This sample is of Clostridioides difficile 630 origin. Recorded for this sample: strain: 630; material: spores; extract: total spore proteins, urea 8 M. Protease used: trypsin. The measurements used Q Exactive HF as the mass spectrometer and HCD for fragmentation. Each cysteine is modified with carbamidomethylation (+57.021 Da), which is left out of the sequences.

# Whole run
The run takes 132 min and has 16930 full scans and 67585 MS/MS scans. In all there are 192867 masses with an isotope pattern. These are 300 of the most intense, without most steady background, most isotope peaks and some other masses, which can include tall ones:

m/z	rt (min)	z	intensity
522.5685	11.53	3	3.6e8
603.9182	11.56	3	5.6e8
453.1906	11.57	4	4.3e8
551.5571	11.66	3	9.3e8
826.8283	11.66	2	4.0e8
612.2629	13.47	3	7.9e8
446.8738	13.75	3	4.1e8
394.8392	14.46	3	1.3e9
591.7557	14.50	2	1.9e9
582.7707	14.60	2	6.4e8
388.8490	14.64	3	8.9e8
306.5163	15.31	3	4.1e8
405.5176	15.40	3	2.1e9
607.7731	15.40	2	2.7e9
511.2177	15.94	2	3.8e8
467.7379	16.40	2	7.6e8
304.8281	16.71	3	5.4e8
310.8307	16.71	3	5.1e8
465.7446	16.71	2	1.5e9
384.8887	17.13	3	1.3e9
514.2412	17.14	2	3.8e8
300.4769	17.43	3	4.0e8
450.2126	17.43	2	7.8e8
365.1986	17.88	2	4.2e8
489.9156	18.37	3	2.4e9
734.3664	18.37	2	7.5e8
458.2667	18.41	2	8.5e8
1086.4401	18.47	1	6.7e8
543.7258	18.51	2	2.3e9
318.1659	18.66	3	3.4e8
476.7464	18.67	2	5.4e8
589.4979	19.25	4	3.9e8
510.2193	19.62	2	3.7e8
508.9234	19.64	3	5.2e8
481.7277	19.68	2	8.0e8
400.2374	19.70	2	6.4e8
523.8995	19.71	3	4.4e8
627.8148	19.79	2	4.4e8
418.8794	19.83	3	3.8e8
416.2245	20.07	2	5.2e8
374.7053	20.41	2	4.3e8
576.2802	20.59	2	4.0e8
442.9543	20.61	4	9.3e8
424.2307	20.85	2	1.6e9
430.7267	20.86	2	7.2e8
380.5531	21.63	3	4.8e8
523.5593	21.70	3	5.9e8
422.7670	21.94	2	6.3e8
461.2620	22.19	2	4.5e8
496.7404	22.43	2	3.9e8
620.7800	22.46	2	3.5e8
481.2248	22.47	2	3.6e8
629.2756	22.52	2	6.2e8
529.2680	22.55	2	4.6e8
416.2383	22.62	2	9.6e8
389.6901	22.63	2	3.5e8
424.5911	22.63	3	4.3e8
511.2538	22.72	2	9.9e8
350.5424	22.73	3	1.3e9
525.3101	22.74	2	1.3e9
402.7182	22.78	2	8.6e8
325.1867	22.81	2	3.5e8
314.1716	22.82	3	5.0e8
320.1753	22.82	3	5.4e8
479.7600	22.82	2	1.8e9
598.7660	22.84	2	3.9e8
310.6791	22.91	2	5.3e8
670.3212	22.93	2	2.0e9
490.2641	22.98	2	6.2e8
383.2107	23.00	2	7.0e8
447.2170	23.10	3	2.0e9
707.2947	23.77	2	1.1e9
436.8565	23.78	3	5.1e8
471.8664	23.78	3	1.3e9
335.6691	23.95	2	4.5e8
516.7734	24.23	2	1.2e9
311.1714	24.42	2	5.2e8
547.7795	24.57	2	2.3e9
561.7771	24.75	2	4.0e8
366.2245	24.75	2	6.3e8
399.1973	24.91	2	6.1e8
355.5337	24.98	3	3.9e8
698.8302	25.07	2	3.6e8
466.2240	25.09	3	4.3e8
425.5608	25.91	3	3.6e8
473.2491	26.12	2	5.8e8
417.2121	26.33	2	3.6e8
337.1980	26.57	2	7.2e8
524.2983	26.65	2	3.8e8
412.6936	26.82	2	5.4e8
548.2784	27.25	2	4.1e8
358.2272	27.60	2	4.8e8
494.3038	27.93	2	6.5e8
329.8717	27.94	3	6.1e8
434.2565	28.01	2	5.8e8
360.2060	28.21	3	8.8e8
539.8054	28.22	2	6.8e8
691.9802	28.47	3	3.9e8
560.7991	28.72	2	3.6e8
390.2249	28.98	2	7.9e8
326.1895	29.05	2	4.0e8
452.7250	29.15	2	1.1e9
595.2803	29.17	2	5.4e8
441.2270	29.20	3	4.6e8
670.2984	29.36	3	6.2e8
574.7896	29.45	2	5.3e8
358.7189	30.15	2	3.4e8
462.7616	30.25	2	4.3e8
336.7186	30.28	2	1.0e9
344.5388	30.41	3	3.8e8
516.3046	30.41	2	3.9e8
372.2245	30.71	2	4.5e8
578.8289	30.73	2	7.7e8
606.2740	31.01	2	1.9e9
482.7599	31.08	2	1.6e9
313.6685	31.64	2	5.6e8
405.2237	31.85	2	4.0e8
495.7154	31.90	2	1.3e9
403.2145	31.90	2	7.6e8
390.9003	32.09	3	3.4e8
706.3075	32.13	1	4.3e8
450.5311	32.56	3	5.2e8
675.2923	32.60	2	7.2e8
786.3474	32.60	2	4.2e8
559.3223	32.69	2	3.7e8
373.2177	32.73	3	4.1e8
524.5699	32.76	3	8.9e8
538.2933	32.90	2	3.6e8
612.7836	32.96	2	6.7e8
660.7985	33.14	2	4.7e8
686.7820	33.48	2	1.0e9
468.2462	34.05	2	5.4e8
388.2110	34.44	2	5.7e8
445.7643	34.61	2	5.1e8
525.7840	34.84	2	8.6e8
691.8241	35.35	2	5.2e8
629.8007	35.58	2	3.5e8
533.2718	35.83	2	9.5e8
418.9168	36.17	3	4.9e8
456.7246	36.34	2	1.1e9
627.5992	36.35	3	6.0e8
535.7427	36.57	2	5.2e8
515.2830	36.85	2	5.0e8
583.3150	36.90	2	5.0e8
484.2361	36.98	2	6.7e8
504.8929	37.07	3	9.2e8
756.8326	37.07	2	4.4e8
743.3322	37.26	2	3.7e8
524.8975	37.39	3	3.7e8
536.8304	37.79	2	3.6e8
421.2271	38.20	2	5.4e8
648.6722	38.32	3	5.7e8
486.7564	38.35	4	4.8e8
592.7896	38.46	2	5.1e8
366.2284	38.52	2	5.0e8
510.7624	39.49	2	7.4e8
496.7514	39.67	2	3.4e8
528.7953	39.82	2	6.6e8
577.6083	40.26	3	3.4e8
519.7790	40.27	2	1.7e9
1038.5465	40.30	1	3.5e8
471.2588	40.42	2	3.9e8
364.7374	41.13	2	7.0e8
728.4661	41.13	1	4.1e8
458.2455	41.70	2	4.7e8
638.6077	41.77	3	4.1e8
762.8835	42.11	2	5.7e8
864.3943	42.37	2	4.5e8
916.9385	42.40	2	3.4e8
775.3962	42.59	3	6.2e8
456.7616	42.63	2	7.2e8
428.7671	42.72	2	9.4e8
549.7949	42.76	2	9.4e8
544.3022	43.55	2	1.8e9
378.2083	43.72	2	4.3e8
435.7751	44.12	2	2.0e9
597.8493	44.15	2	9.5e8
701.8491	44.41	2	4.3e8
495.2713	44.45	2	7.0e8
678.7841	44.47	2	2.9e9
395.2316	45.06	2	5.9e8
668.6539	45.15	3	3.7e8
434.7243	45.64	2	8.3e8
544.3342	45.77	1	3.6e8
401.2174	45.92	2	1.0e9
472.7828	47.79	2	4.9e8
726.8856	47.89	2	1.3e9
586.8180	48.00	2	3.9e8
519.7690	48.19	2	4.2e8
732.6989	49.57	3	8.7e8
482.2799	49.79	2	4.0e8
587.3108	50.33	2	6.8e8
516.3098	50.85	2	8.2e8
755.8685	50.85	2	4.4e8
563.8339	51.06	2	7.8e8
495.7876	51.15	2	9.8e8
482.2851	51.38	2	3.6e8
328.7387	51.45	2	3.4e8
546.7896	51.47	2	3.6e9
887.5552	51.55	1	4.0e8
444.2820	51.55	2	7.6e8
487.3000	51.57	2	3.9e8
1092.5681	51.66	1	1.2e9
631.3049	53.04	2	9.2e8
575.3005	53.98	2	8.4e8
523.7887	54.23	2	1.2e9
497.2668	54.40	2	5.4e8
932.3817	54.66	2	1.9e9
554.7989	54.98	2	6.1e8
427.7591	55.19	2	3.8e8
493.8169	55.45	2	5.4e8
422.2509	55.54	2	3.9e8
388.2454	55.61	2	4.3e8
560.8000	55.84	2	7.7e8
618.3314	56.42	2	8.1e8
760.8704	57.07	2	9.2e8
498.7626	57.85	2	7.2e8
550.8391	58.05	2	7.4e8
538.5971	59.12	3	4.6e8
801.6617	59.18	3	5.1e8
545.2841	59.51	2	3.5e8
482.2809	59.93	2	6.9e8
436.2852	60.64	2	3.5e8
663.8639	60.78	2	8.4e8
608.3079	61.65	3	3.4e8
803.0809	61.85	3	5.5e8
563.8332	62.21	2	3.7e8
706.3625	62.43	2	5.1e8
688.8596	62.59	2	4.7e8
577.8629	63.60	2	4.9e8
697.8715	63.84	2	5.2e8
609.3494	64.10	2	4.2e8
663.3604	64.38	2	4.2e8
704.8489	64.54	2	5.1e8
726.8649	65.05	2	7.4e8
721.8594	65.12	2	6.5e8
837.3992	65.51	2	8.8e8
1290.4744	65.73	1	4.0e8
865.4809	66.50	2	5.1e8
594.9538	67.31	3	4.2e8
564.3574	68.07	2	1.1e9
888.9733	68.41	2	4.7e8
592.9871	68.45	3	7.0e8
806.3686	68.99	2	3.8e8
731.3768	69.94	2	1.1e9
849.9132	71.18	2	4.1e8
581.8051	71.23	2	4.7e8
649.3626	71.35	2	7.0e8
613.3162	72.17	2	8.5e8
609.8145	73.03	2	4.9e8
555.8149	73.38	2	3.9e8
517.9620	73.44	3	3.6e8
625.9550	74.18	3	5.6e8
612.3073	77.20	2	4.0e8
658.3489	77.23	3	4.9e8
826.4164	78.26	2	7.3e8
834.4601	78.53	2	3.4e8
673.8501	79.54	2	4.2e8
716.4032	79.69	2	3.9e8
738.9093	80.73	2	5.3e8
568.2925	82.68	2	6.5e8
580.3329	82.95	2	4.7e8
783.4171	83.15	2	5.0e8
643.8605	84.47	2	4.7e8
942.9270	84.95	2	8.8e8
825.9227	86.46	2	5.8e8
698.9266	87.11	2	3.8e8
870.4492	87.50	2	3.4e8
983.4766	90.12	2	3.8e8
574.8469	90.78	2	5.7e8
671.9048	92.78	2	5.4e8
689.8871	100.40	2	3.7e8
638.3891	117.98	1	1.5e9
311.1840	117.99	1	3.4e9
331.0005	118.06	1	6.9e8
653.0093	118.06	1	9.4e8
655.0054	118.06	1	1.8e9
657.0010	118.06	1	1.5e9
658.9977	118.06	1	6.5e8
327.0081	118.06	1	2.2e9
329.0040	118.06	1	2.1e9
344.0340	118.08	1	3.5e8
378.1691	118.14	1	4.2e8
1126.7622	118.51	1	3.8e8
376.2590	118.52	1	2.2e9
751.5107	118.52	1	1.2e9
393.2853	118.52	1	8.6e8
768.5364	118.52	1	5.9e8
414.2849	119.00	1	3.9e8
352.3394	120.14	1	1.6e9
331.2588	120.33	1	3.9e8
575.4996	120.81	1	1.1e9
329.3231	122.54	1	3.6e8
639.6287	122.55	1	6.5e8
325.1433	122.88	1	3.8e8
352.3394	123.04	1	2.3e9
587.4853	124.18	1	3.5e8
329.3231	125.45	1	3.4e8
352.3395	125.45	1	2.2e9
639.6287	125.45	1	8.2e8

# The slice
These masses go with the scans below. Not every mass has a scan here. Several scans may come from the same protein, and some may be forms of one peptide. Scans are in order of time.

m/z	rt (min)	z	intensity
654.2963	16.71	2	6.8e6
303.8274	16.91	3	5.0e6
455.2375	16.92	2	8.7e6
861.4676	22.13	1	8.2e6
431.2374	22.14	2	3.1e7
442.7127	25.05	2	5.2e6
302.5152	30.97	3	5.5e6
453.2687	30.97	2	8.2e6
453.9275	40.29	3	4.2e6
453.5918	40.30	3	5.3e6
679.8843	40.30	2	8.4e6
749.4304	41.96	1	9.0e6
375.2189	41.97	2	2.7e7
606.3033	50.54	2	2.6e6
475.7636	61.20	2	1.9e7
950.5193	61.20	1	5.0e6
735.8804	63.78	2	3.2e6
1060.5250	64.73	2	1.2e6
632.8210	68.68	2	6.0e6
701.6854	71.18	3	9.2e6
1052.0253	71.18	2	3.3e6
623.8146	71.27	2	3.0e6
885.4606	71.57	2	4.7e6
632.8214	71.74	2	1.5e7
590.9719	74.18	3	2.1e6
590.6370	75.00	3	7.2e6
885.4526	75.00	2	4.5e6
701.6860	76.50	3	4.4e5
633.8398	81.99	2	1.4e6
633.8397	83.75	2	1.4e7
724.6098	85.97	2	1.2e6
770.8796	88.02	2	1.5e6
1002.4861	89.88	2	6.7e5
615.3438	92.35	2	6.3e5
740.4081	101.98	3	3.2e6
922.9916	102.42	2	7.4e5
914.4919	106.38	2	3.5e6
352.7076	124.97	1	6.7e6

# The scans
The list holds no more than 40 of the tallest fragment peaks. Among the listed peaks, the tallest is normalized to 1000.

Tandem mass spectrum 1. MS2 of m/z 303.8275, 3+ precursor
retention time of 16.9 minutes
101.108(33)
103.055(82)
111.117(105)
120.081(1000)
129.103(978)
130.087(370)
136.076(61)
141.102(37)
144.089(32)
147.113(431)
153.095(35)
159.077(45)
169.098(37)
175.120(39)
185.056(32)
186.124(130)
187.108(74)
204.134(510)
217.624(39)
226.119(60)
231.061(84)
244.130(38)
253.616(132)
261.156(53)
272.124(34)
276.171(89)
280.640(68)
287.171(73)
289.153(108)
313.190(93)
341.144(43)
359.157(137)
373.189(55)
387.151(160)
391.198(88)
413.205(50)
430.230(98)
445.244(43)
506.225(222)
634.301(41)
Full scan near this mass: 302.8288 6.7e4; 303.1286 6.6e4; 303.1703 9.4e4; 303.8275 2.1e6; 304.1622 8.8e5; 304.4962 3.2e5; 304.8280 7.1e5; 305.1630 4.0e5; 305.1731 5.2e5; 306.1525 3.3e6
Annotation:
147.113	y1 +K
204.134	y2 +G
153.095	y3²⁺ +T
634.301	y6 +DDV
276.171	b2 +FK
391.198	b3 +D
506.225	b4 +D
253.616	b4²⁺
129.103	y1-H2O
130.087	y1-NH3
186.124	y2-H2O
187.108	y2-NH3
287.171	y3-H2O
144.089	y3-H2O²⁺
373.189	b3-H2O
159.077	int(TG)
231.061	int(DD)
244.130	int(KD)
359.157	int(KDD)
101.108	immonium K
120.081	immonium F
Top hit: FKDDVTGK, 99%
From: phosphoribosylaminoimidazolesuccinocarboxamide synthase (CD630_04890, Q188T0)

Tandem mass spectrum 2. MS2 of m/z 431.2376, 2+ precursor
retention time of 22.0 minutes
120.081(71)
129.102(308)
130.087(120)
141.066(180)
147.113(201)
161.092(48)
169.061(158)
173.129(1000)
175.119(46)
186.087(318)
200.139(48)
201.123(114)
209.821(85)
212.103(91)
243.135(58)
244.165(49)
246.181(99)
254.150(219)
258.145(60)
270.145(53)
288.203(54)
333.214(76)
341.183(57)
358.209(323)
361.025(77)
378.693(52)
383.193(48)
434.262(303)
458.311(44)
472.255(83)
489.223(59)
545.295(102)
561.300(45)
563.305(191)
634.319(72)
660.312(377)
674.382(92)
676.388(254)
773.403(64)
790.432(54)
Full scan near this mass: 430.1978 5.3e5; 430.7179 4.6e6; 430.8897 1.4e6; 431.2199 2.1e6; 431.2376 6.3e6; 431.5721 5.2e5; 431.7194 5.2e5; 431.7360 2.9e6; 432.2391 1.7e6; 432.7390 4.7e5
Annotation:
147.113	y1 +K
246.181	y2 +V
333.214	y3 +S
434.262	y4 +T
563.305	y5 +E
676.388	y6 +L
790.432	y7 +N
186.087	b2 +AN
129.102	y1-H2O
130.087	y1-NH3
545.295	y5-H2O
773.403	y7-NH3
169.061	b2-NH3
Top hit: ANLETSVK, 99%
From: phosphoribosylaminoimidazolesuccinocarboxamide synthase (CD630_04890, Q188T0)
Apparently also in the isolation window: SLGMNPNK [z=2] - b2 201.123, b3 258.145, y3 358.209, y4 472.255, y6 660.312

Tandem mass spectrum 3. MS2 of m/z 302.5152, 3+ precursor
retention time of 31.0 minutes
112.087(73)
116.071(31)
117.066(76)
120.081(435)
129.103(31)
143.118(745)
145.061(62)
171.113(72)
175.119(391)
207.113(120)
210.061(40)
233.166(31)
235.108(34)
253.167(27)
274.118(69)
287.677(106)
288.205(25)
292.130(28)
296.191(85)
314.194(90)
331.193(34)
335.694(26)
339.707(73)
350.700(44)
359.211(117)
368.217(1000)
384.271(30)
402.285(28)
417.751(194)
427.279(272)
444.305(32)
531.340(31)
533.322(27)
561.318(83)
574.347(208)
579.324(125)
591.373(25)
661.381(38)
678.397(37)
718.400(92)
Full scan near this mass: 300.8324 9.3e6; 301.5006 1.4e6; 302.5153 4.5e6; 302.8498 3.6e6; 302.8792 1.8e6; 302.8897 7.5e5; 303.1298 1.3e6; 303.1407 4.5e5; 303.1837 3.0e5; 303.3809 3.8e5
Annotation:
175.119	y1 +R
444.305	y3 +LR
591.373	y4 +F
296.191	y4²⁺
339.707	y5²⁺ +S
368.217	y6²⁺ +G
417.751	y7²⁺ +V
171.113	b2 +AV
314.194	y2-NH3
427.279	y3-NH3
574.347	y4-NH3
287.677	y4-NH3²⁺
661.381	y5-NH3
331.193	y5-NH3²⁺
718.400	y6-NH3
359.211	y6-H2O²⁺
143.118	a2
117.066	int(GS-CO)
145.061	int(GS)
207.113	int(SF-CO)
235.108	int(SF)
274.118	int(GSF-H2O)
292.130	int(GSF)
112.087	immonium R-NH3
120.081	immonium F
Top hit: AVGSFLRR, 99%
From: phosphoribosylaminoimidazolesuccinocarboxamide synthase (CD630_04890, Q188T0)

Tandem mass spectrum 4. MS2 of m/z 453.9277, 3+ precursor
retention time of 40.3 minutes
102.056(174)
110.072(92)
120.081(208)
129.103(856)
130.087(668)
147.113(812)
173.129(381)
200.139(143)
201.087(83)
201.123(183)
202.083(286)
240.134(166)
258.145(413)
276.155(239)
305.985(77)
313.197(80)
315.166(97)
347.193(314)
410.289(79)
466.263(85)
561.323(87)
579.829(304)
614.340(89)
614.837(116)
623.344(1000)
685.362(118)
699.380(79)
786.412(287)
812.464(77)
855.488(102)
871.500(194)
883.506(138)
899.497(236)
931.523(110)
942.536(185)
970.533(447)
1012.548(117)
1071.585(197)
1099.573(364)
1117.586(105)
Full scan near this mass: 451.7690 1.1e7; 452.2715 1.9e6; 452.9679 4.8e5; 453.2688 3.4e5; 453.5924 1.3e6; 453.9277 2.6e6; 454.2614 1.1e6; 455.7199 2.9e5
Annotation:
147.113	y1 +K
276.155	y2 +E
347.193	y3 +A
561.323	y5 +TI
931.523	y8 +VRD
466.263	y8²⁺
579.829	y10²⁺ +NI
623.344	y11²⁺ +S
201.123	b2 +IS
315.166	b3 +N
899.497	b8
129.103	y1-H2O
130.087	y1-NH3
258.145	y2-H2O
614.340	y11-H2O²⁺
614.837	y11-NH3²⁺
173.129	a2
871.500	a8
201.087	int(AE)
202.083	int(SN)
102.056	immonium E
Top hit: ISNIVRDTIAEK at M+1, 99%
From: phosphoribosylaminoimidazolesuccinocarboxamide synthase (CD630_04890, Q188T0)

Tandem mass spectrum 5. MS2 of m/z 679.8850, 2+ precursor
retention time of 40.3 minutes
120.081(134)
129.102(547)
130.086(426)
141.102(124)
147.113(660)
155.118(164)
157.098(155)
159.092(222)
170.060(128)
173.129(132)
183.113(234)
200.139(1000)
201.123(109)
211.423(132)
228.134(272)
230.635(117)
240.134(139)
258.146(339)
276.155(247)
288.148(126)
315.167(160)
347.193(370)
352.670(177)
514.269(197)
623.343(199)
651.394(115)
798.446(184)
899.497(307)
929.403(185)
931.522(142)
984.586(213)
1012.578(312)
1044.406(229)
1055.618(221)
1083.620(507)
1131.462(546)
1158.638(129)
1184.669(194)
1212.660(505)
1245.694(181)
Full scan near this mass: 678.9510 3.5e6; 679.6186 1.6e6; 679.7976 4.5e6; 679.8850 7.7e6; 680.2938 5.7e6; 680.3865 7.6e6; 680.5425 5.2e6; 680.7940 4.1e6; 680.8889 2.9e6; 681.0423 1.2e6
Annotation:
147.113	y1 +K
276.155	y2 +E
347.193	y3 +A
931.522	y8
1158.638	y10 +NI
1245.694	y11 +S
623.343	y11²⁺
201.123	b2 +IS
315.167	b3 +N
798.446	b7
899.497	b8 +T
1012.578	b9 +I
1083.620	b10 +A
1212.660	b11 +E
129.102	y1-H2O
130.086	y1-NH3
258.146	y2-H2O
183.113	b2-H2O
173.129	a2
984.586	a9
1055.618	a10
1184.669	a11
200.139	int(NI-CO)
228.134	int(NI)
Top hit: ISNIVRDTIAEK, 99%
From: phosphoribosylaminoimidazolesuccinocarboxamide synthase (CD630_04890, Q188T0)

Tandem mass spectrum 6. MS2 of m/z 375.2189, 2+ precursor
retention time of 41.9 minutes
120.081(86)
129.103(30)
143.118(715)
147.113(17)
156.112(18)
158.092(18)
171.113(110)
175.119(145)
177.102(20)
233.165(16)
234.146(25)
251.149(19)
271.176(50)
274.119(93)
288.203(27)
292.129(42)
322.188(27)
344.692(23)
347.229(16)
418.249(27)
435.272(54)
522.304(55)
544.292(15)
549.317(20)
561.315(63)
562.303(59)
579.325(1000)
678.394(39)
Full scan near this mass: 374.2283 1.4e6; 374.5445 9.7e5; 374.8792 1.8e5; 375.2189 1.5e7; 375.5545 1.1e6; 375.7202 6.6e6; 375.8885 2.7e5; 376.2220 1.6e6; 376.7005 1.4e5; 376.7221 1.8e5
Compared with scan 3, this peptide measures about 156.10 Da lighter. Recurring here: scan 3's b2 and y1. Shifted by that mass: scan 3's y3 to 288.203 (y2 here), y4 to 435.272 (y3 here).
Annotation:
175.119	y1 +R
288.203	y2 +L
435.272	y3 +F
522.304	y4 +S
579.325	y5 +G
678.394	y6 +V
171.113	b2 +AV
158.092	y1-NH3
271.176	y2-NH3
418.249	y3-NH3
561.315	y5-H2O
562.303	y5-NH3
143.118	a2
274.119	int(GSF-H2O)
292.129	int(GSF)
120.081	immonium F
Top hit: AVGSFLR, 99%
From: phosphoribosylaminoimidazolesuccinocarboxamide synthase (CD630_04890, Q188T0)

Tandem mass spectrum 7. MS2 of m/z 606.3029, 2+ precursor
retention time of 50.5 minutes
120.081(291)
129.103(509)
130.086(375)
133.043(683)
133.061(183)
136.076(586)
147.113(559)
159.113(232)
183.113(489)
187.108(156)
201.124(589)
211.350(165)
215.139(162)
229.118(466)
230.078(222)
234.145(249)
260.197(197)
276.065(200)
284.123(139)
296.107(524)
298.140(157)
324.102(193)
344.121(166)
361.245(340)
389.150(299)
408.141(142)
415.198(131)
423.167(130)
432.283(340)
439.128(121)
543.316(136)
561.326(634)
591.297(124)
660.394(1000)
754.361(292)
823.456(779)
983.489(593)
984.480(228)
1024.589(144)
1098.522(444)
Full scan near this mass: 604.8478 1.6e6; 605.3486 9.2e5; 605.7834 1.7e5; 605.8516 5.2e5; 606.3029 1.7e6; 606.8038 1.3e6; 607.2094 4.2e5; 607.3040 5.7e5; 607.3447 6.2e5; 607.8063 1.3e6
Annotation:
147.113	y1 +K
260.197	y2 +L
361.245	y3 +T
432.283	y4 +A
561.326	y5 +E
660.394	y6 +V
823.456	y7 +Y
983.489	y8 +C
1098.522	y9 +D
229.118	b2 +LD
389.150	b3 +C
129.103	y1-H2O
130.086	y1-NH3
543.316	y5-H2O
201.124	a2
215.139	int(TL)
276.065	int(DC)
296.107	int(CY-CO)
324.102	int(CY)
439.128	int(DCY)
133.043	immonium C(cam)
136.076	immonium Y
Top hit: LDCYVEATLK, 99%
From: phosphoribosylaminoimidazolesuccinocarboxamide synthase (CD630_04890, Q188T0)

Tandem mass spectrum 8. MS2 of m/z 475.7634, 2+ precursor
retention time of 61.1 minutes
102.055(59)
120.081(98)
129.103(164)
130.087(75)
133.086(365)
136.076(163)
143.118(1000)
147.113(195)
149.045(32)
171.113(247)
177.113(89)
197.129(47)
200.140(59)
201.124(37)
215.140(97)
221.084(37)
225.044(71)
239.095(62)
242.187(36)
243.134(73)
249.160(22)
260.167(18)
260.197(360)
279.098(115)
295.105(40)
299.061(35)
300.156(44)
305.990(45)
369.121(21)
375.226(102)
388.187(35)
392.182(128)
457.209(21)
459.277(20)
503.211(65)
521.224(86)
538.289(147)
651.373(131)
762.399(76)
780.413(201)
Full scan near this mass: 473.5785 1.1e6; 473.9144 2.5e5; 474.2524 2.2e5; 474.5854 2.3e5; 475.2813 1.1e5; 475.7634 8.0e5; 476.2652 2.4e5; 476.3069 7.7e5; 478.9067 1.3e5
Annotation:
147.113	y1 +K
260.197	y2 +I
375.226	y3 +D
538.289	y4 +Y
651.373	y5 +L
780.413	y6 +E
171.113	b2 +GL
300.156	b3 +E
129.103	y1-H2O
130.087	y1-NH3
242.187	y2-H2O
762.399	y6-H2O
143.118	a2
215.140	int(LE-CO)
243.134	int(LE)
279.098	int(YD)
392.182	int(LYD)
521.224	int(ELYD)
102.055	immonium E
136.076	immonium Y
Top hit: GLELYDIK, 98%
From: phosphoribosylaminoimidazolesuccinocarboxamide synthase (CD630_04890, Q188T0)

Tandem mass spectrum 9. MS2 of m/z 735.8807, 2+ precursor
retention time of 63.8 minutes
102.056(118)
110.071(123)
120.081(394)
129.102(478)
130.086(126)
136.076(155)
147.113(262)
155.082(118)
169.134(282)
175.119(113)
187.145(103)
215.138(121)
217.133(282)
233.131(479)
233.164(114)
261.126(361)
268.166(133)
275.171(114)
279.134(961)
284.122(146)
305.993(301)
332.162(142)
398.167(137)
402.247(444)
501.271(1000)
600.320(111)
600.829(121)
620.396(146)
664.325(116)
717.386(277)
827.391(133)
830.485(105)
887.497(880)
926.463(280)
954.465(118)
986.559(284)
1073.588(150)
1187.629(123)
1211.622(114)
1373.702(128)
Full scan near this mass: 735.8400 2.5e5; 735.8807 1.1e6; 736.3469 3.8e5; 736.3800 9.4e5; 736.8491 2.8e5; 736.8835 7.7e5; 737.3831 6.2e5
Annotation:
175.119	y1 +R
402.247	y4 +GIG
717.386	y7 +SID
830.485	y8 +L
887.497	y9 +G
986.559	y10 +V
1073.588	y11 +S
1187.629	y12 +N
1373.702	y14 +GE
155.082	b2 +PG
284.122	b3 +E
398.167	b4 +N
102.056	immonium E
Top hit: PGENSVGLSIDGIGR, 99%
From: phosphoribosylaminoimidazolesuccinocarboxamide synthase (CD630_04890, Q188T0)

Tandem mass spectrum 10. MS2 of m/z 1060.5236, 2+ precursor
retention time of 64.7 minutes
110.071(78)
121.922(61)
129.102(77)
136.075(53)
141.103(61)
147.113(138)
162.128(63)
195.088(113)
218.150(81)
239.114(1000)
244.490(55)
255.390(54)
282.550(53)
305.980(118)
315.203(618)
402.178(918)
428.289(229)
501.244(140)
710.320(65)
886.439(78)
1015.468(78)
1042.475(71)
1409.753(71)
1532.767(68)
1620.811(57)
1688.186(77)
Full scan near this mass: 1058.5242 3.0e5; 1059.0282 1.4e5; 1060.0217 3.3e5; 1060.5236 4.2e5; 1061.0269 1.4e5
Annotation:
147.113	y1 +K
218.150	y2 +A
315.203	y3 +P
428.289	y4 +L
239.114	b2 +TH
402.178	b3 +Y
501.244	b4 +V
886.439	b8
129.102	y1-H2O
110.071	immonium H
136.075	immonium Y
Top hit: THYVSANLEEATM[+15.9949]EVLPAK at M+1, 99%
From: phosphoribosylaminoimidazolesuccinocarboxamide synthase (CD630_04890, Q188T0)

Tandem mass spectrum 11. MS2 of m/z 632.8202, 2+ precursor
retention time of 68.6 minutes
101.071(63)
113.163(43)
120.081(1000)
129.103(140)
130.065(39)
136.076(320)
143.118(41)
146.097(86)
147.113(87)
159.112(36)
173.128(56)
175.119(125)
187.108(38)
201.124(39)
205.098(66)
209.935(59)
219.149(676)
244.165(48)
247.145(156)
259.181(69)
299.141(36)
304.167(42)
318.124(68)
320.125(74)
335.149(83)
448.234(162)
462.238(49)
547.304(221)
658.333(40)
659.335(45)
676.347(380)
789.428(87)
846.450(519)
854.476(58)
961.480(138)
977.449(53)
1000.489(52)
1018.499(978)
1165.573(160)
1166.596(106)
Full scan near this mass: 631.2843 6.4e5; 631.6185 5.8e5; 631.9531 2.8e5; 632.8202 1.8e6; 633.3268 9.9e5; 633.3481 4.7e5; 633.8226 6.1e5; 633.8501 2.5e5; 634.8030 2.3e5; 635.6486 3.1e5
Annotation:
175.119	y1 +R
335.149	y2 +C
448.234	y3 +I
547.304	y4 +V
676.347	y5 +E
789.428	y6 +L
846.450	y7 +G
961.480	y8 +N[+0.9840]
1018.499	y9 +G
1165.573	y10 +F
247.145	b2 +VF
304.167	b3 +G
318.124	y2-NH3
658.333	y5-H2O
1000.489	y9-H2O
219.149	a2
205.098	int(FG)
320.125	int(FGN[+0.9840])
120.081	immonium F
Top hit: VFGN[+0.9840]GLEVICR, 99%
From: phosphoribosylaminoimidazolesuccinocarboxamide synthase (CD630_04890, Q188T0)

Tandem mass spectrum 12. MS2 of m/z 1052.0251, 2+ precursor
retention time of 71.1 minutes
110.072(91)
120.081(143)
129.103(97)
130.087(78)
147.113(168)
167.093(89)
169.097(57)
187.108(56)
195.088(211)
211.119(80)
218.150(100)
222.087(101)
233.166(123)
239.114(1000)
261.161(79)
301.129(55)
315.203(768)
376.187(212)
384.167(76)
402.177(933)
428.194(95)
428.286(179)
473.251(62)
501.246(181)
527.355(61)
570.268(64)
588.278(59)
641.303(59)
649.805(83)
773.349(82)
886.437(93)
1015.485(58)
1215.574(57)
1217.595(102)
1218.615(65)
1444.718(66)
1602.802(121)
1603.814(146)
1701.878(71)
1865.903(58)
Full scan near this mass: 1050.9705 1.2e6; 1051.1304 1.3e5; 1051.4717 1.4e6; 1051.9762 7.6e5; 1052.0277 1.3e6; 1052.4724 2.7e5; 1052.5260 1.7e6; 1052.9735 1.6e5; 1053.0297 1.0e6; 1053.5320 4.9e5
Annotation:
147.113	y1 +K
218.150	y2 +A
315.203	y3 +P
428.286	y4 +L
527.355	y5 +V
1602.802	y15
1701.878	y16 +V
239.114	b2 +TH
402.177	b3 +Y
501.246	b4 +V
588.278	b5 +S
886.437	b8 +ANL
1015.485	b9 +E
1215.574	b11 +EA
129.103	y1-H2O
130.087	y1-NH3
384.167	b3-H2O
570.268	b5-H2O
641.303	b6-H2O
649.805	b12-H2O²⁺
211.119	a2
473.251	a4
169.097	int(PA)
187.108	int(VS)
301.129	int(HY)
110.072	immonium H
1603.814	y15 M+1
Top hit: THYVSANLEEATMEVLPAK, 99%
From: phosphoribosylaminoimidazolesuccinocarboxamide synthase (CD630_04890, Q188T0)

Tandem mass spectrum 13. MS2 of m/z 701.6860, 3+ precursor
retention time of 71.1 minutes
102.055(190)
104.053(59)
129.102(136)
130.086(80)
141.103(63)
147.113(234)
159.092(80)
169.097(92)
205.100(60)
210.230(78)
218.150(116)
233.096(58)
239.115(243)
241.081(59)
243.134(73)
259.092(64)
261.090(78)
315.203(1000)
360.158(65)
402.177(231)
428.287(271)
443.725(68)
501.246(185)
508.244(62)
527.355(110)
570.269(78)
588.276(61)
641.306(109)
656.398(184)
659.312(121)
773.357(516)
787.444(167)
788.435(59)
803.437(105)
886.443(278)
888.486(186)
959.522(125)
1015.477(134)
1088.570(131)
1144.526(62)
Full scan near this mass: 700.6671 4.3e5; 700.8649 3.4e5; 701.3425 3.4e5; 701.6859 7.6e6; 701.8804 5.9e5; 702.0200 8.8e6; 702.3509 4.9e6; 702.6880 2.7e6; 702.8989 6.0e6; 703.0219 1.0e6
The same neutral mass as scan 12, in a different charge state and at about the same time. Recurring here: that scan's b5, b8, b9, y1, y2, y3, y4 and y5.
Annotation:
147.113	y1 +K
218.150	y2 +A
315.203	y3 +P
428.287	y4 +L
527.355	y5 +V
656.398	y6 +E
787.444	y7 +M
888.486	y8 +T
959.522	y9 +A
1088.570	y10 +E
239.115	b2 +TH
402.177	b3 +Y
501.246	b4 +V
588.276	b5 +S
659.312	b6 +A
773.357	b7 +N
886.443	b8 +L
443.725	b8²⁺
1015.477	b9 +E
508.244	b9²⁺
1144.526	b10 +E
129.102	y1-H2O
130.086	y1-NH3
570.269	b5-H2O
641.306	b6-H2O
141.103	int(PA-CO)
169.097	int(PA)
205.100	int(TM-CO)
233.096	int(TM)
241.081	int(EE-H2O)
243.134	int(LE)
259.092	int(EE)
261.090	int(ME)
360.158	int(MEV)
102.055	immonium E
104.053	immonium M
Top hit: THYVSANLEEATMEVLPAK, 99%
From: phosphoribosylaminoimidazolesuccinocarboxamide synthase (CD630_04890, Q188T0)

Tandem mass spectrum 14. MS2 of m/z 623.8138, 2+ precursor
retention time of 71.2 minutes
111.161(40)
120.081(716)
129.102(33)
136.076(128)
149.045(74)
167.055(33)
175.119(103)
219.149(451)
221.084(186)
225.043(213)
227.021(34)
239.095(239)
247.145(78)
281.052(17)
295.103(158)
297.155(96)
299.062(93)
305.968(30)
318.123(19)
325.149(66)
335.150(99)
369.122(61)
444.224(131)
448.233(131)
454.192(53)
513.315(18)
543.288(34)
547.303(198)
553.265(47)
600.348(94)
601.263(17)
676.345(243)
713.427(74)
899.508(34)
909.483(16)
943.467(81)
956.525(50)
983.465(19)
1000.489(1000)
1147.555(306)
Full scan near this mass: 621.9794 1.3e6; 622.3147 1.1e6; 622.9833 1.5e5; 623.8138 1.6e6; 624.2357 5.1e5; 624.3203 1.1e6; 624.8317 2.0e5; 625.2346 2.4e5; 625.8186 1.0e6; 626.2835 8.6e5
Relative to scan 11, the neutral mass is about 18.01 Da lighter. Shared peaks include that scan's b2, y1, y2, y3, y4 and y5. Shifted by that mass: scan 11's y8 to 943.467, y9 to 1000.489, y10 to 1147.555.
Annotation:
175.119	y1 +R
335.150	y2 +C
448.233	y3 +I
547.303	y4 +V
676.345	y5 +E
943.467	y8 +N[-17.0265]GL
1000.489	y9 +G
1147.555	y10 +F
247.145	b2 +VF
318.123	y2-NH3
983.465	y9-NH3
219.149	a2
325.149	int(GN[-17.0265]GL)
120.081	immonium F
Top hit: VFGN[-17.0265]GLEVICR, 70% / other, 30%
From: phosphoribosylaminoimidazolesuccinocarboxamide synthase (CD630_04890, Q188T0), if the peptide is right

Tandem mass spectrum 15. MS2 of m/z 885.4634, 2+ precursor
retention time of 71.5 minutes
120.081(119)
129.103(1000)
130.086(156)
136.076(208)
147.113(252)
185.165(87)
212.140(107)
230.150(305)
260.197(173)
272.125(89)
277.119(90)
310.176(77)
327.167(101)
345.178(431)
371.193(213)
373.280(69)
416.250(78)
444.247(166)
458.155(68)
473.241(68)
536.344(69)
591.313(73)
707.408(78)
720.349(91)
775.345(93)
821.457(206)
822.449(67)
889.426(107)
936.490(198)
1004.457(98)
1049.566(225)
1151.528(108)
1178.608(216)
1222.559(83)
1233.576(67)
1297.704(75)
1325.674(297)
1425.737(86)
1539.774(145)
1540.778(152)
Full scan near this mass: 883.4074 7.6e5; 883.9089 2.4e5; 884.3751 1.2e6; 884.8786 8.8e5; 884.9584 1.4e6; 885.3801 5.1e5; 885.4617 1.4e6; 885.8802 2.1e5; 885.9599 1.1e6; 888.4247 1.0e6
Annotation:
147.113	y1 +K
260.197	y2 +L
373.280	y3 +L
536.344	y4 +Y
707.408	y6 +GN
821.457	y7 +N
1049.566	y9 +LD
1178.608	y10 +E
1325.674	y11 +F
1539.774	y13 +DV
230.150	b2 +TK
345.178	b3 +D
444.247	b4 +V
591.313	b5 +F
1233.576	b11
129.103	y1-H2O
130.086	y1-NH3
212.140	b2-H2O
327.167	b3-H2O
416.250	a4
277.119	int(FE)
120.081	immonium F
136.076	immonium Y
1540.778	y13 M+1
Top hit: TKDVFELDNGNYLLK at M+1, 99%
From: phosphoribosylaminoimidazolesuccinocarboxamide synthase (CD630_04890, Q188T0)

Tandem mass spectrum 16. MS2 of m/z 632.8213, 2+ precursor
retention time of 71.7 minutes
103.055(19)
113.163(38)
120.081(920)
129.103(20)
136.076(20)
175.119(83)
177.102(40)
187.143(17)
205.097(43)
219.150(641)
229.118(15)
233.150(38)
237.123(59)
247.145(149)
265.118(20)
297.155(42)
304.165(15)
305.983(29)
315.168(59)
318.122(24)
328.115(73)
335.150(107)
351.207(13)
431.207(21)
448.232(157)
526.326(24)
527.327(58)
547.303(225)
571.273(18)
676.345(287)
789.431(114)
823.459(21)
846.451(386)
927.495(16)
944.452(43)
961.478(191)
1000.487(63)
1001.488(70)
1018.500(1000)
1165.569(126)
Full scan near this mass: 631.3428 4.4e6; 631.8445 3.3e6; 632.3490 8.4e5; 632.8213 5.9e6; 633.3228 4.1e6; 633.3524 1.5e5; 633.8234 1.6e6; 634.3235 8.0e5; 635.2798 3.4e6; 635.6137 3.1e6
The same precursor as scan 11, but 3 min later. Recurring here: scan 11's y3, y4, y5, y6, y7, y8, y9 and y10.
Annotation:
175.119	y1 +R
335.150	y2 +C
448.232	y3 +I
547.303	y4 +V
676.345	y5 +E
789.431	y6 +L
846.451	y7 +G
961.478	y8 +N[+0.9840]
1018.500	y9 +G
1165.569	y10 +F
247.145	b2 +VF
304.165	b3 +G
318.122	y2-NH3
431.207	y3-NH3
944.452	y8-NH3
1000.487	y9-H2O
219.150	a2
177.102	int(FG-CO)
205.097	int(FG)
229.118	int(EV)
120.081	immonium F
1001.488	y9-H2O M+1
Top hit: VFGN[+0.9840]GLEVICR, 99%
From: phosphoribosylaminoimidazolesuccinocarboxamide synthase (CD630_04890, Q188T0)

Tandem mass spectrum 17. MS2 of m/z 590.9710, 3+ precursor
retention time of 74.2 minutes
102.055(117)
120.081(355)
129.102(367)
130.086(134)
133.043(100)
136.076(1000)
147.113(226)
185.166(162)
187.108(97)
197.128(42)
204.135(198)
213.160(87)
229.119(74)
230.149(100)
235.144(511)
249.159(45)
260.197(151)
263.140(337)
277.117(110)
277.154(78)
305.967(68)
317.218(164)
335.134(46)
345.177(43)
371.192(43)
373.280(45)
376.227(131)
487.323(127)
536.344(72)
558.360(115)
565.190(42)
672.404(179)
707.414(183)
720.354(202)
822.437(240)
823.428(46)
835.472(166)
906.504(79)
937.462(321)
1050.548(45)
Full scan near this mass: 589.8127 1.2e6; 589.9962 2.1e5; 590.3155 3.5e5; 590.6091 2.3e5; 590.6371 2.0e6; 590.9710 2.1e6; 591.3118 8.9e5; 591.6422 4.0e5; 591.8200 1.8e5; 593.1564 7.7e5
Annotation:
147.113	y1 +K
260.197	y2 +L
373.280	y3 +L
536.344	y4 +Y
707.414	y6 +GN
822.437	y7 +N[+0.9840]
937.462	y8 +D
1050.548	y9 +L
230.149	b2 +TK
345.177	b3 +D
720.354	b6 +VFE
129.102	y1-H2O
130.086	y1-NH3
229.119	int(LD)
249.159	int(YL-CO)
277.117	int(FE)
277.154	int(YL)
335.134	int(GNY)
102.055	immonium E
120.081	immonium F
136.076	immonium Y
Top hit: TKDVFELDN[+0.9840]GNYLLK at M+1, 90%
From: phosphoribosylaminoimidazolesuccinocarboxamide synthase (CD630_04890, Q188T0)

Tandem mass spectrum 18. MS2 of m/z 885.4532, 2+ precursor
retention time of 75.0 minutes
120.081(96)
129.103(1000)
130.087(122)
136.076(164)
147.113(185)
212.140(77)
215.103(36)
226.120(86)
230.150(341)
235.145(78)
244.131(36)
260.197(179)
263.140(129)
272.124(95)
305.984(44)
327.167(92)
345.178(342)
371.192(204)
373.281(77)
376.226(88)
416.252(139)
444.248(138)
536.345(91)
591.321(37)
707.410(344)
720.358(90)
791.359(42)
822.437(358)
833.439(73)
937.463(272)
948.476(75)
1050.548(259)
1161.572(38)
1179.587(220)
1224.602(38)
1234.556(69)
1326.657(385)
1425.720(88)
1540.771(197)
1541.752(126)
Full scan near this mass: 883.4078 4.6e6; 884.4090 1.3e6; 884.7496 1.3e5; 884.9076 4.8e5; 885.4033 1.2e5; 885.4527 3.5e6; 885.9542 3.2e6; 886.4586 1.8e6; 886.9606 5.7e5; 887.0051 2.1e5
Annotation:
147.113	y1 +K
260.197	y2 +L
373.281	y3 +L
536.345	y4 +Y
707.410	y6 +GN
822.437	y7 +N[+0.9840]
937.463	y8 +D
1050.548	y9 +L
1179.587	y10 +E
1326.657	y11 +F
1425.720	y12 +V
1540.771	y13 +D
230.150	b2 +TK
345.178	b3 +D
444.248	b4 +V
591.321	b5 +F
720.358	b6 +E
833.439	b7 +L
948.476	b8 +D
1234.556	b11 +N[+0.9840]GN
129.103	y1-H2O
130.087	y1-NH3
1161.572	y10-H2O
212.140	b2-H2O
327.167	b3-H2O
416.252	a4
215.103	int(DV)
244.131	int(KD)
120.081	immonium F
136.076	immonium Y
Top hit: TKDVFELDN[+0.9840]GNYLLK, 98%
From: phosphoribosylaminoimidazolesuccinocarboxamide synthase (CD630_04890, Q188T0)

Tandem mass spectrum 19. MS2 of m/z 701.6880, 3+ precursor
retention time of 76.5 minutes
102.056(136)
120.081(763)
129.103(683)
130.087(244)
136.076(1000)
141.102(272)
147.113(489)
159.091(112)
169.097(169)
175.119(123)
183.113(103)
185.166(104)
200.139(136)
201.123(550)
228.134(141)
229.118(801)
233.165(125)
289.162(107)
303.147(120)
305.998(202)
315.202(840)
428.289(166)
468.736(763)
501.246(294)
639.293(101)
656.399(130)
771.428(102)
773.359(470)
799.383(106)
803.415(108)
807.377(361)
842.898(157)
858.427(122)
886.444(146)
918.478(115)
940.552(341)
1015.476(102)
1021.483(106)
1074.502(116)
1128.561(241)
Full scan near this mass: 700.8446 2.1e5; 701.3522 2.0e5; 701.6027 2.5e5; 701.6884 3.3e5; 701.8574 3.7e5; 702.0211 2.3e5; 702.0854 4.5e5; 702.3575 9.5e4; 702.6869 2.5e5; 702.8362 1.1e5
Same precursor as scan 13, but 5 min later. Recurring here: scan 13's b4, b7, b8, y1, y3, y4 and y6.
Annotation:
147.113	y1 +K
315.202	y3 +PA
428.289	y4 +L
656.399	y6 +EV
501.246	b4
773.359	b7 +SAN
886.444	b8 +L
129.103	y1-H2O
130.087	y1-NH3
200.139	y2-H2O
201.123	y2-NH3
102.056	immonium E
136.076	immonium Y
Top hit: THYVSANLEEATMEVLPAK, 90%
From: phosphoribosylaminoimidazolesuccinocarboxamide synthase (CD630_04890, Q188T0)

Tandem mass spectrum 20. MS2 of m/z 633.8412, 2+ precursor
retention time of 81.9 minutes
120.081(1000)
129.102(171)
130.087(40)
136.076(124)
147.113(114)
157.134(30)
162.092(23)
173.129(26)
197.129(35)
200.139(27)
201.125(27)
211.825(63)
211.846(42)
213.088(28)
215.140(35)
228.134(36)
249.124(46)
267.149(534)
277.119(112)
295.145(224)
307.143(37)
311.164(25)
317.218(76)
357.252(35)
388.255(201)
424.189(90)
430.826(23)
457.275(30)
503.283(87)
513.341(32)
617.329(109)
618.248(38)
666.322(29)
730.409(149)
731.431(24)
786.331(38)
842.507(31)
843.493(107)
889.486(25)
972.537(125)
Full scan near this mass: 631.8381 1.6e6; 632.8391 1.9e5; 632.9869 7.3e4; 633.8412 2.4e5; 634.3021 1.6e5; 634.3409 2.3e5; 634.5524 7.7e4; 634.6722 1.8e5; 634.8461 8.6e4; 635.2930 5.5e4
Annotation:
147.113	y1 +K
317.218	y3 +GI
388.255	y4 +A
503.283	y5 +N[+0.9840]
617.329	y6 +N
730.409	y7 +L
843.493	y8 +I
972.537	y9 +E
295.145	b2 +FF
424.189	b3 +E
129.102	y1-H2O
130.087	y1-NH3
267.149	a2
200.139	int(LN-CO)
228.134	int(LN)
249.124	int(FE-CO)
277.119	int(FE)
120.081	immonium F
Top hit: FFEILNN[+0.9840]AGIK, 98%
From: phosphoribosylaminoimidazolesuccinocarboxamide synthase (CD630_04890, Q188T0)

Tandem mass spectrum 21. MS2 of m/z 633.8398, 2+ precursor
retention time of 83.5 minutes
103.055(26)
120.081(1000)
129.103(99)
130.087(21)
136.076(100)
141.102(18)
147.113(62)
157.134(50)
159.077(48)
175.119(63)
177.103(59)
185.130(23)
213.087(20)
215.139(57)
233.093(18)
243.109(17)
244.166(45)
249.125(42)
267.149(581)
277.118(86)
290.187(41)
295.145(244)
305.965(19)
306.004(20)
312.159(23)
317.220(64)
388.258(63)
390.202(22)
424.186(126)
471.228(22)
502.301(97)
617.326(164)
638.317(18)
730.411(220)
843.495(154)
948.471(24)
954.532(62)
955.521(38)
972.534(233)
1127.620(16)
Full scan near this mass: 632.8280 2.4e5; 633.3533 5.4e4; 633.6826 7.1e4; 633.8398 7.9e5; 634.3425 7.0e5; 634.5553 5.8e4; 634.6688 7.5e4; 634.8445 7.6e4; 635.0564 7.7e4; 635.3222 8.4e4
Same precursor as scan 20, but 2 min later. A modification may sit on another residue here, which would move the fragments between the two sites. Recurring here: scan 20's b3, y1, y3, y4, y6, y7, y8 and y9.
Annotation:
147.113	y1 +K
317.220	y3 +GI
388.258	y4 +A
502.301	y5 +N
617.326	y6 +N[+0.9840]
730.411	y7 +L
843.495	y8 +I
972.534	y9 +E
295.145	b2 +FF
424.186	b3 +E
129.103	y1-H2O
130.087	y1-NH3
954.532	y9-H2O
955.521	y9-NH3
267.149	a2
243.109	int(NAG)
249.125	int(FE-CO)
277.118	int(FE)
390.202	int(FEI)
120.081	immonium F
Top hit: FFEILN[+0.9840]NAGIK, 95%
From: phosphoribosylaminoimidazolesuccinocarboxamide synthase (CD630_04890, Q188T0)

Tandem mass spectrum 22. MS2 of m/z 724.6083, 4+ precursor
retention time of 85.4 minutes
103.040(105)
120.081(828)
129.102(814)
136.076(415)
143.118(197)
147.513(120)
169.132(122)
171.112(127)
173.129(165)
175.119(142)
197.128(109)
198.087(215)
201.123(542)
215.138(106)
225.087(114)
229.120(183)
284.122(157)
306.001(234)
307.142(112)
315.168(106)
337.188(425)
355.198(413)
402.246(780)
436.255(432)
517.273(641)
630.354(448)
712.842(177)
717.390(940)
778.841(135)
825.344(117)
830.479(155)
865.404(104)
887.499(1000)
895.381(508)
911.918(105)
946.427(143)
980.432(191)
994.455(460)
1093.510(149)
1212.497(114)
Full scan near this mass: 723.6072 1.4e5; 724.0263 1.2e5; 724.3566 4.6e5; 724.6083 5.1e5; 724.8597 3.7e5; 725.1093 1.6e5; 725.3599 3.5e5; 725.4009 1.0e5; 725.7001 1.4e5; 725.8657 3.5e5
Annotation:
175.119	y1 +R
402.246	y4 +GIG
517.273	y5 +D
630.354	y6 +I
717.390	y7 +S
830.479	y8 +L
887.499	y9 +G
712.842	b13²⁺
946.427	b18-NH3²⁺
143.118	int(GL-CO)
171.112	int(GL)
173.129	int(VT-CO)
201.123	int(VT)
229.120	int(ID)
284.122	int(PGE)
120.081	immonium F
Top hit: FKDDVTGKDGVFDPGENSVGLSIDGIGR at M+1, 65% / FKDDVTGKDGVFDPGEN[+0.9840]SVGLSIDGIGR, 25%
From: phosphoribosylaminoimidazolesuccinocarboxamide synthase (CD630_04890, Q188T0)

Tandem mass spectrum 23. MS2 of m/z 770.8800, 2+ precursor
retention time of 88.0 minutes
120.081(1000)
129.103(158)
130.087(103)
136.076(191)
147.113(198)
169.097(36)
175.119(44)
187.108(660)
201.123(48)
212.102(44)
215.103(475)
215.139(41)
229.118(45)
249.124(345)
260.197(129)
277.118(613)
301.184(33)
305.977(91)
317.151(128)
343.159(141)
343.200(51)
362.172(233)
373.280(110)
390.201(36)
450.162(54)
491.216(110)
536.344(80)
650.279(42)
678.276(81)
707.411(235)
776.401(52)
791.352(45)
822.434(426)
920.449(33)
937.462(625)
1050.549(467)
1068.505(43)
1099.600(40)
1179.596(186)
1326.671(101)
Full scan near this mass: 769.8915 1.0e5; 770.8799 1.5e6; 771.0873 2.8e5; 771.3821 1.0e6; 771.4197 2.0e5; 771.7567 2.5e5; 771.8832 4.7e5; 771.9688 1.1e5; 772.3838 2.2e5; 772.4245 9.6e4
Compared with scan 18, this peptide measures about 229.15 Da lighter. The peaks in common include scan 18's y3, y4, y6, y7, y8, y9, y10 and y11. Shifted by that mass: that scan's b4 to 215.103 (b2 here), b5 to 362.172 (b3 here), b6 to 491.216 (b4 here).
Annotation:
147.113	y1 +K
260.197	y2 +L
373.280	y3 +L
536.344	y4 +Y
707.411	y6 +GN
822.434	y7 +N[+0.9840]
937.462	y8 +D
1050.549	y9 +L
1179.596	y10 +E
1326.671	y11 +F
215.103	b2 +DV
362.172	b3 +F
491.216	b4 +E
129.103	y1-H2O
130.087	y1-NH3
920.449	y8-NH3
187.108	a2
201.123	int(LD-CO)
229.118	int(LD)
249.124	int(FE-CO)
277.118	int(FE)
390.201	int(FEL)
450.162	int(N[+0.9840]GNY)
120.081	immonium F
136.076	immonium Y
Top hit: DVFELDN[+0.9840]GNYLLK, 98%
From: phosphoribosylaminoimidazolesuccinocarboxamide synthase (CD630_04890, Q188T0)

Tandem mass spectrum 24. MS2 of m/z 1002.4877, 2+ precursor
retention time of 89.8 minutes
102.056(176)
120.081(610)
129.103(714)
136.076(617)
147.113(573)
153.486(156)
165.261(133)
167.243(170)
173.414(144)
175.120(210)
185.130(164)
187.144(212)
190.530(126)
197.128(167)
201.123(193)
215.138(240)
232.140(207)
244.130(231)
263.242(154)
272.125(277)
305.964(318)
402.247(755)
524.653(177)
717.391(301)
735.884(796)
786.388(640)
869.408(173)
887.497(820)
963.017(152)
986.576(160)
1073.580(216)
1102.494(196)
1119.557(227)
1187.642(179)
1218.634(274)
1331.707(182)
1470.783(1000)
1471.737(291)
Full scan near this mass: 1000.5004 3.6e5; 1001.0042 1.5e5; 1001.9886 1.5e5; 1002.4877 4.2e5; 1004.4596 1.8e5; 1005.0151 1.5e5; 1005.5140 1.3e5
Compared with scan 9, the neutral mass is about 533.21 Da heavier. Recurring here: that scan's y1, y4, y7, y9, y10 and y12.
Annotation:
175.120	y1 +R
232.140	y2 +G
402.247	y4 +GI
717.391	y7 +SID
887.497	y9 +GL
986.576	y10 +V
1187.642	y12 +NS
735.884	y15²⁺ +PGE
272.125	b3 +DGV
244.130	a3
201.123	int(LS)
102.056	immonium E
120.081	immonium F
Top hit: DGVFDPGENSVGLSIDGIGR, 99%
From: phosphoribosylaminoimidazolesuccinocarboxamide synthase (CD630_04890, Q188T0)

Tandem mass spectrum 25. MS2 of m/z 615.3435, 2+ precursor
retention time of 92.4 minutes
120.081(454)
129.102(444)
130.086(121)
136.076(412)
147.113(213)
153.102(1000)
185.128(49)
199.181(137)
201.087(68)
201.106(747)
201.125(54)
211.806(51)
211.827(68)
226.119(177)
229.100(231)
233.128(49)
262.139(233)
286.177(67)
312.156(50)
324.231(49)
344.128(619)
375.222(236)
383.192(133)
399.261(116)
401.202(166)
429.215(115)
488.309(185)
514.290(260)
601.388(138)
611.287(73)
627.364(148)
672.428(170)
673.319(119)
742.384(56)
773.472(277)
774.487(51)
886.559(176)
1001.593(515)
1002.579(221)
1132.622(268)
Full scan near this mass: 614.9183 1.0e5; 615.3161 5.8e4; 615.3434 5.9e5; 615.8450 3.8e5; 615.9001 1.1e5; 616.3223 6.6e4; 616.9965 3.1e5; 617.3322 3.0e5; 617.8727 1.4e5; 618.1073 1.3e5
Annotation:
147.113	y1 +K
262.139	y2 +D
375.222	y3 +L
488.309	y4 +L
601.388	y5 +L
672.428	y6 +A
773.472	y7 +T
886.559	y8 +L
1001.593	y9 +D
1132.622	y10 +M
229.100	b2 +PM
344.128	b3 +D
742.384	b7
129.102	y1-H2O
130.086	y1-NH3
611.287	b6-H2O
201.106	a2
185.128	int(AL)
286.177	int(LTA)
399.261	int(LTAL)
401.202	int(DLTA)
Top hit: PMDLTALLLDK, 99%
From: phosphoribosylaminoimidazolesuccinocarboxamide synthase (CD630_04890, Q188T0)

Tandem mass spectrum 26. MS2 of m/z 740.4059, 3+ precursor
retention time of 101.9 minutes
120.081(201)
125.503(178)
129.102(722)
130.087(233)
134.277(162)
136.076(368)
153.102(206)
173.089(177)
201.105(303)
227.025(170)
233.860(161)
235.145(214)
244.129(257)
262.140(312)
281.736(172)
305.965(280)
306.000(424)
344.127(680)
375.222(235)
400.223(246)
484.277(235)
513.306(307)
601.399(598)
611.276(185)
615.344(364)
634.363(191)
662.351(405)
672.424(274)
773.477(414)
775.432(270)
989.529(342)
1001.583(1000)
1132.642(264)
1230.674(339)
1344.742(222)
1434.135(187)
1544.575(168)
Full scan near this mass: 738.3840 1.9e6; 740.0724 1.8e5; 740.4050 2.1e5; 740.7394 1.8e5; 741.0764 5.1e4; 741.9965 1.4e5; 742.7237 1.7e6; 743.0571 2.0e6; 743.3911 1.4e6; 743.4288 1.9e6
Annotation:
262.140	y2 +DK
375.222	y3 +L
601.399	y5 +LL
672.424	y6 +A
773.477	y7 +T
1001.583	y9 +DL
1132.642	y10 +M
615.344	y11²⁺ +P
662.351	b6
775.432	b7 +I
989.529	b9 +VD
129.102	y1-H2O
130.087	y1-NH3
244.129	y2-H2O
235.145	a2
344.127	int(DPM)
136.076	immonium Y
Top hit: VYKDGVIVDPMDLTALLLDK at M+1, 99%
From: phosphoribosylaminoimidazolesuccinocarboxamide synthase (CD630_04890, Q188T0)

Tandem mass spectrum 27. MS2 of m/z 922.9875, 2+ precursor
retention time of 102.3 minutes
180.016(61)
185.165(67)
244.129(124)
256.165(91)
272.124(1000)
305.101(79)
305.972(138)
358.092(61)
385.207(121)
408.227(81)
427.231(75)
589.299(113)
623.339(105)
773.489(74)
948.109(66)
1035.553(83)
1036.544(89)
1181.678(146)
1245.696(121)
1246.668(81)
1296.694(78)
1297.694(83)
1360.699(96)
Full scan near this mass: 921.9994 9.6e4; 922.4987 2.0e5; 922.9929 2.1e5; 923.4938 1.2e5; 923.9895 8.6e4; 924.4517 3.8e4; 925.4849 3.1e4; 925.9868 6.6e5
Annotation:
623.339	y11²⁺
1360.699	y12 +D
272.124	b3 +DGV
385.207	b4 +I
1181.678	y11-CH4SO
1296.694	y12-CH4SO
244.129	a3
1297.694	y12-CH4SO M+1
Top hit: DGVIVDPM[+15.9949]DLTALLLDK at M+1, 90%
From: phosphoribosylaminoimidazolesuccinocarboxamide synthase (CD630_04890, Q188T0)

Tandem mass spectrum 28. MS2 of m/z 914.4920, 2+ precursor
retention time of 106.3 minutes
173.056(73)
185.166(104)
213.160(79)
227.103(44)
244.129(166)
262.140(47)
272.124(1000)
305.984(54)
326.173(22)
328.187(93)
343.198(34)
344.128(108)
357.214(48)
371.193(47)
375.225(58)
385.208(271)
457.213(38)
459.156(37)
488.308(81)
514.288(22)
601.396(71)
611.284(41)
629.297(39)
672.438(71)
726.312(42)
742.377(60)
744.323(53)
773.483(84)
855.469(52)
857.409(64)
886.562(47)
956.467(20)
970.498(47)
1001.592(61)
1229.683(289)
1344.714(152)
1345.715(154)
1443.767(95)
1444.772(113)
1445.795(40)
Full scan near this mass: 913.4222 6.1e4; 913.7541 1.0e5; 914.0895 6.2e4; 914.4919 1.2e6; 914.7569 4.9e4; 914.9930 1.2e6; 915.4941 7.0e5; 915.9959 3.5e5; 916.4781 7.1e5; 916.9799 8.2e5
Against scan 25, this peptide measures about 598.30 Da heavier. Shared peaks include scan 25's y2, y3, y4, y5, y6, y7, y8 and y9.
Annotation:
262.140	y2 +DK
375.225	y3 +L
488.308	y4 +L
601.396	y5 +L
672.438	y6 +A
773.483	y7 +T
886.562	y8 +L
1001.592	y9 +D
1229.683	y11 +PM
1344.714	y12 +D
1443.767	y13 +V
173.056	b2 +DG
272.124	b3 +V
385.208	b4 +I
357.214	y3-H2O
244.129	a3
185.166	int(VI-CO)
213.160	int(VI)
328.187	int(IVD)
344.128	int(DPM)
457.213	int(PMDL)
459.156	int(DPMD)
629.297	int(PMDLTA)
1345.715	y12 M+1
1444.772	y13 M+1
Top hit: DGVIVDPMDLTALLLDK, 99%
From: phosphoribosylaminoimidazolesuccinocarboxamide synthase (CD630_04890, Q188T0)

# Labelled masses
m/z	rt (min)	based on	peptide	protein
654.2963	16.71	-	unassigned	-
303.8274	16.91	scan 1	FKDDVTGK	phosphoribosylaminoimidazolesuccinocarboxamide synthase (Q188T0)
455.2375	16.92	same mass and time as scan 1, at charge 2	FKDDVTGK	phosphoribosylaminoimidazolesuccinocarboxamide synthase (Q188T0)
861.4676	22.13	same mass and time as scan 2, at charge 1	ANLETSVK	phosphoribosylaminoimidazolesuccinocarboxamide synthase (Q188T0)
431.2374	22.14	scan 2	ANLETSVK	phosphoribosylaminoimidazolesuccinocarboxamide synthase (Q188T0)
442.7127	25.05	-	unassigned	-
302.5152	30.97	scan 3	AVGSFLRR	phosphoribosylaminoimidazolesuccinocarboxamide synthase (Q188T0)
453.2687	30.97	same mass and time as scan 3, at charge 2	AVGSFLRR	phosphoribosylaminoimidazolesuccinocarboxamide synthase (Q188T0)
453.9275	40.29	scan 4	ISNIVRDTIAEK at M+1	phosphoribosylaminoimidazolesuccinocarboxamide synthase (Q188T0)
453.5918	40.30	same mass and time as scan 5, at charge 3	ISNIVRDTIAEK	phosphoribosylaminoimidazolesuccinocarboxamide synthase (Q188T0)
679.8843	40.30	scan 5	ISNIVRDTIAEK	phosphoribosylaminoimidazolesuccinocarboxamide synthase (Q188T0)
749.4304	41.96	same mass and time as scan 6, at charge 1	AVGSFLR	phosphoribosylaminoimidazolesuccinocarboxamide synthase (Q188T0)
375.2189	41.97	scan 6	AVGSFLR	phosphoribosylaminoimidazolesuccinocarboxamide synthase (Q188T0)
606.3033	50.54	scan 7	LDCYVEATLK	phosphoribosylaminoimidazolesuccinocarboxamide synthase (Q188T0)
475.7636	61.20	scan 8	GLELYDIK	phosphoribosylaminoimidazolesuccinocarboxamide synthase (Q188T0)
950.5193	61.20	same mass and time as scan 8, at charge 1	GLELYDIK	phosphoribosylaminoimidazolesuccinocarboxamide synthase (Q188T0)
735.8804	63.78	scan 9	PGENSVGLSIDGIGR	phosphoribosylaminoimidazolesuccinocarboxamide synthase (Q188T0)
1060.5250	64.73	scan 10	THYVSANLEEATM[+15.9949]EVLPAK at M+1	phosphoribosylaminoimidazolesuccinocarboxamide synthase (Q188T0)
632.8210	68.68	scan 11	VFGN[+0.9840]GLEVICR	phosphoribosylaminoimidazolesuccinocarboxamide synthase (Q188T0)
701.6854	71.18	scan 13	THYVSANLEEATMEVLPAK	phosphoribosylaminoimidazolesuccinocarboxamide synthase (Q188T0)
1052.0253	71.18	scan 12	THYVSANLEEATMEVLPAK	phosphoribosylaminoimidazolesuccinocarboxamide synthase (Q188T0)
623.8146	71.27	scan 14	VFGN[-17.0265]GLEVICR (uncertain)	phosphoribosylaminoimidazolesuccinocarboxamide synthase (Q188T0), if the peptide is right
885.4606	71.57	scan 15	TKDVFELDNGNYLLK at M+1	phosphoribosylaminoimidazolesuccinocarboxamide synthase (Q188T0)
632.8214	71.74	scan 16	VFGN[+0.9840]GLEVICR	phosphoribosylaminoimidazolesuccinocarboxamide synthase (Q188T0)
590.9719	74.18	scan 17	TKDVFELDN[+0.9840]GNYLLK at M+1	phosphoribosylaminoimidazolesuccinocarboxamide synthase (Q188T0)
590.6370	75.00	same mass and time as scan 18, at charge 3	TKDVFELDN[+0.9840]GNYLLK	phosphoribosylaminoimidazolesuccinocarboxamide synthase (Q188T0)
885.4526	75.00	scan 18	TKDVFELDN[+0.9840]GNYLLK	phosphoribosylaminoimidazolesuccinocarboxamide synthase (Q188T0)
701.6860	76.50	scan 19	THYVSANLEEATMEVLPAK	phosphoribosylaminoimidazolesuccinocarboxamide synthase (Q188T0)
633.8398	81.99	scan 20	FFEILNN[+0.9840]AGIK	phosphoribosylaminoimidazolesuccinocarboxamide synthase (Q188T0)
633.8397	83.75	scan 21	FFEILN[+0.9840]NAGIK	phosphoribosylaminoimidazolesuccinocarboxamide synthase (Q188T0)
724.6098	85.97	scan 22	FKDDVTGKDGVFDPGENSVGLSIDGIGR at M+1 (uncertain)	phosphoribosylaminoimidazolesuccinocarboxamide synthase (Q188T0)
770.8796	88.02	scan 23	DVFELDN[+0.9840]GNYLLK	phosphoribosylaminoimidazolesuccinocarboxamide synthase (Q188T0)
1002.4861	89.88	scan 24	DGVFDPGENSVGLSIDGIGR	phosphoribosylaminoimidazolesuccinocarboxamide synthase (Q188T0)
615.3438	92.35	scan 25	PMDLTALLLDK	phosphoribosylaminoimidazolesuccinocarboxamide synthase (Q188T0)
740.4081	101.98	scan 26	VYKDGVIVDPMDLTALLLDK at M+1	phosphoribosylaminoimidazolesuccinocarboxamide synthase (Q188T0)
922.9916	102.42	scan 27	DGVIVDPM[+15.9949]DLTALLLDK at M+1	phosphoribosylaminoimidazolesuccinocarboxamide synthase (Q188T0)
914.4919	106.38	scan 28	DGVIVDPMDLTALLLDK	phosphoribosylaminoimidazolesuccinocarboxamide synthase (Q188T0)
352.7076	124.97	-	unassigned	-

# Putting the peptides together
- Scans 1, 2, 3, 4, 5, 6, 7, 8, 9, 10, 11, 12, 13, 15, 16, 17, 18, 19, 20, 21, 22, 23, 24, 25, 26, 27 and 28: 18 peptides of phosphoribosylaminoimidazolesuccinocarboxamide synthase (CD630_04890, Q188T0). These scans cover residues 9-100, 103-110, 121-130, 165-184 and 207-226 of its 226 residues. Scan 14 may belong here too.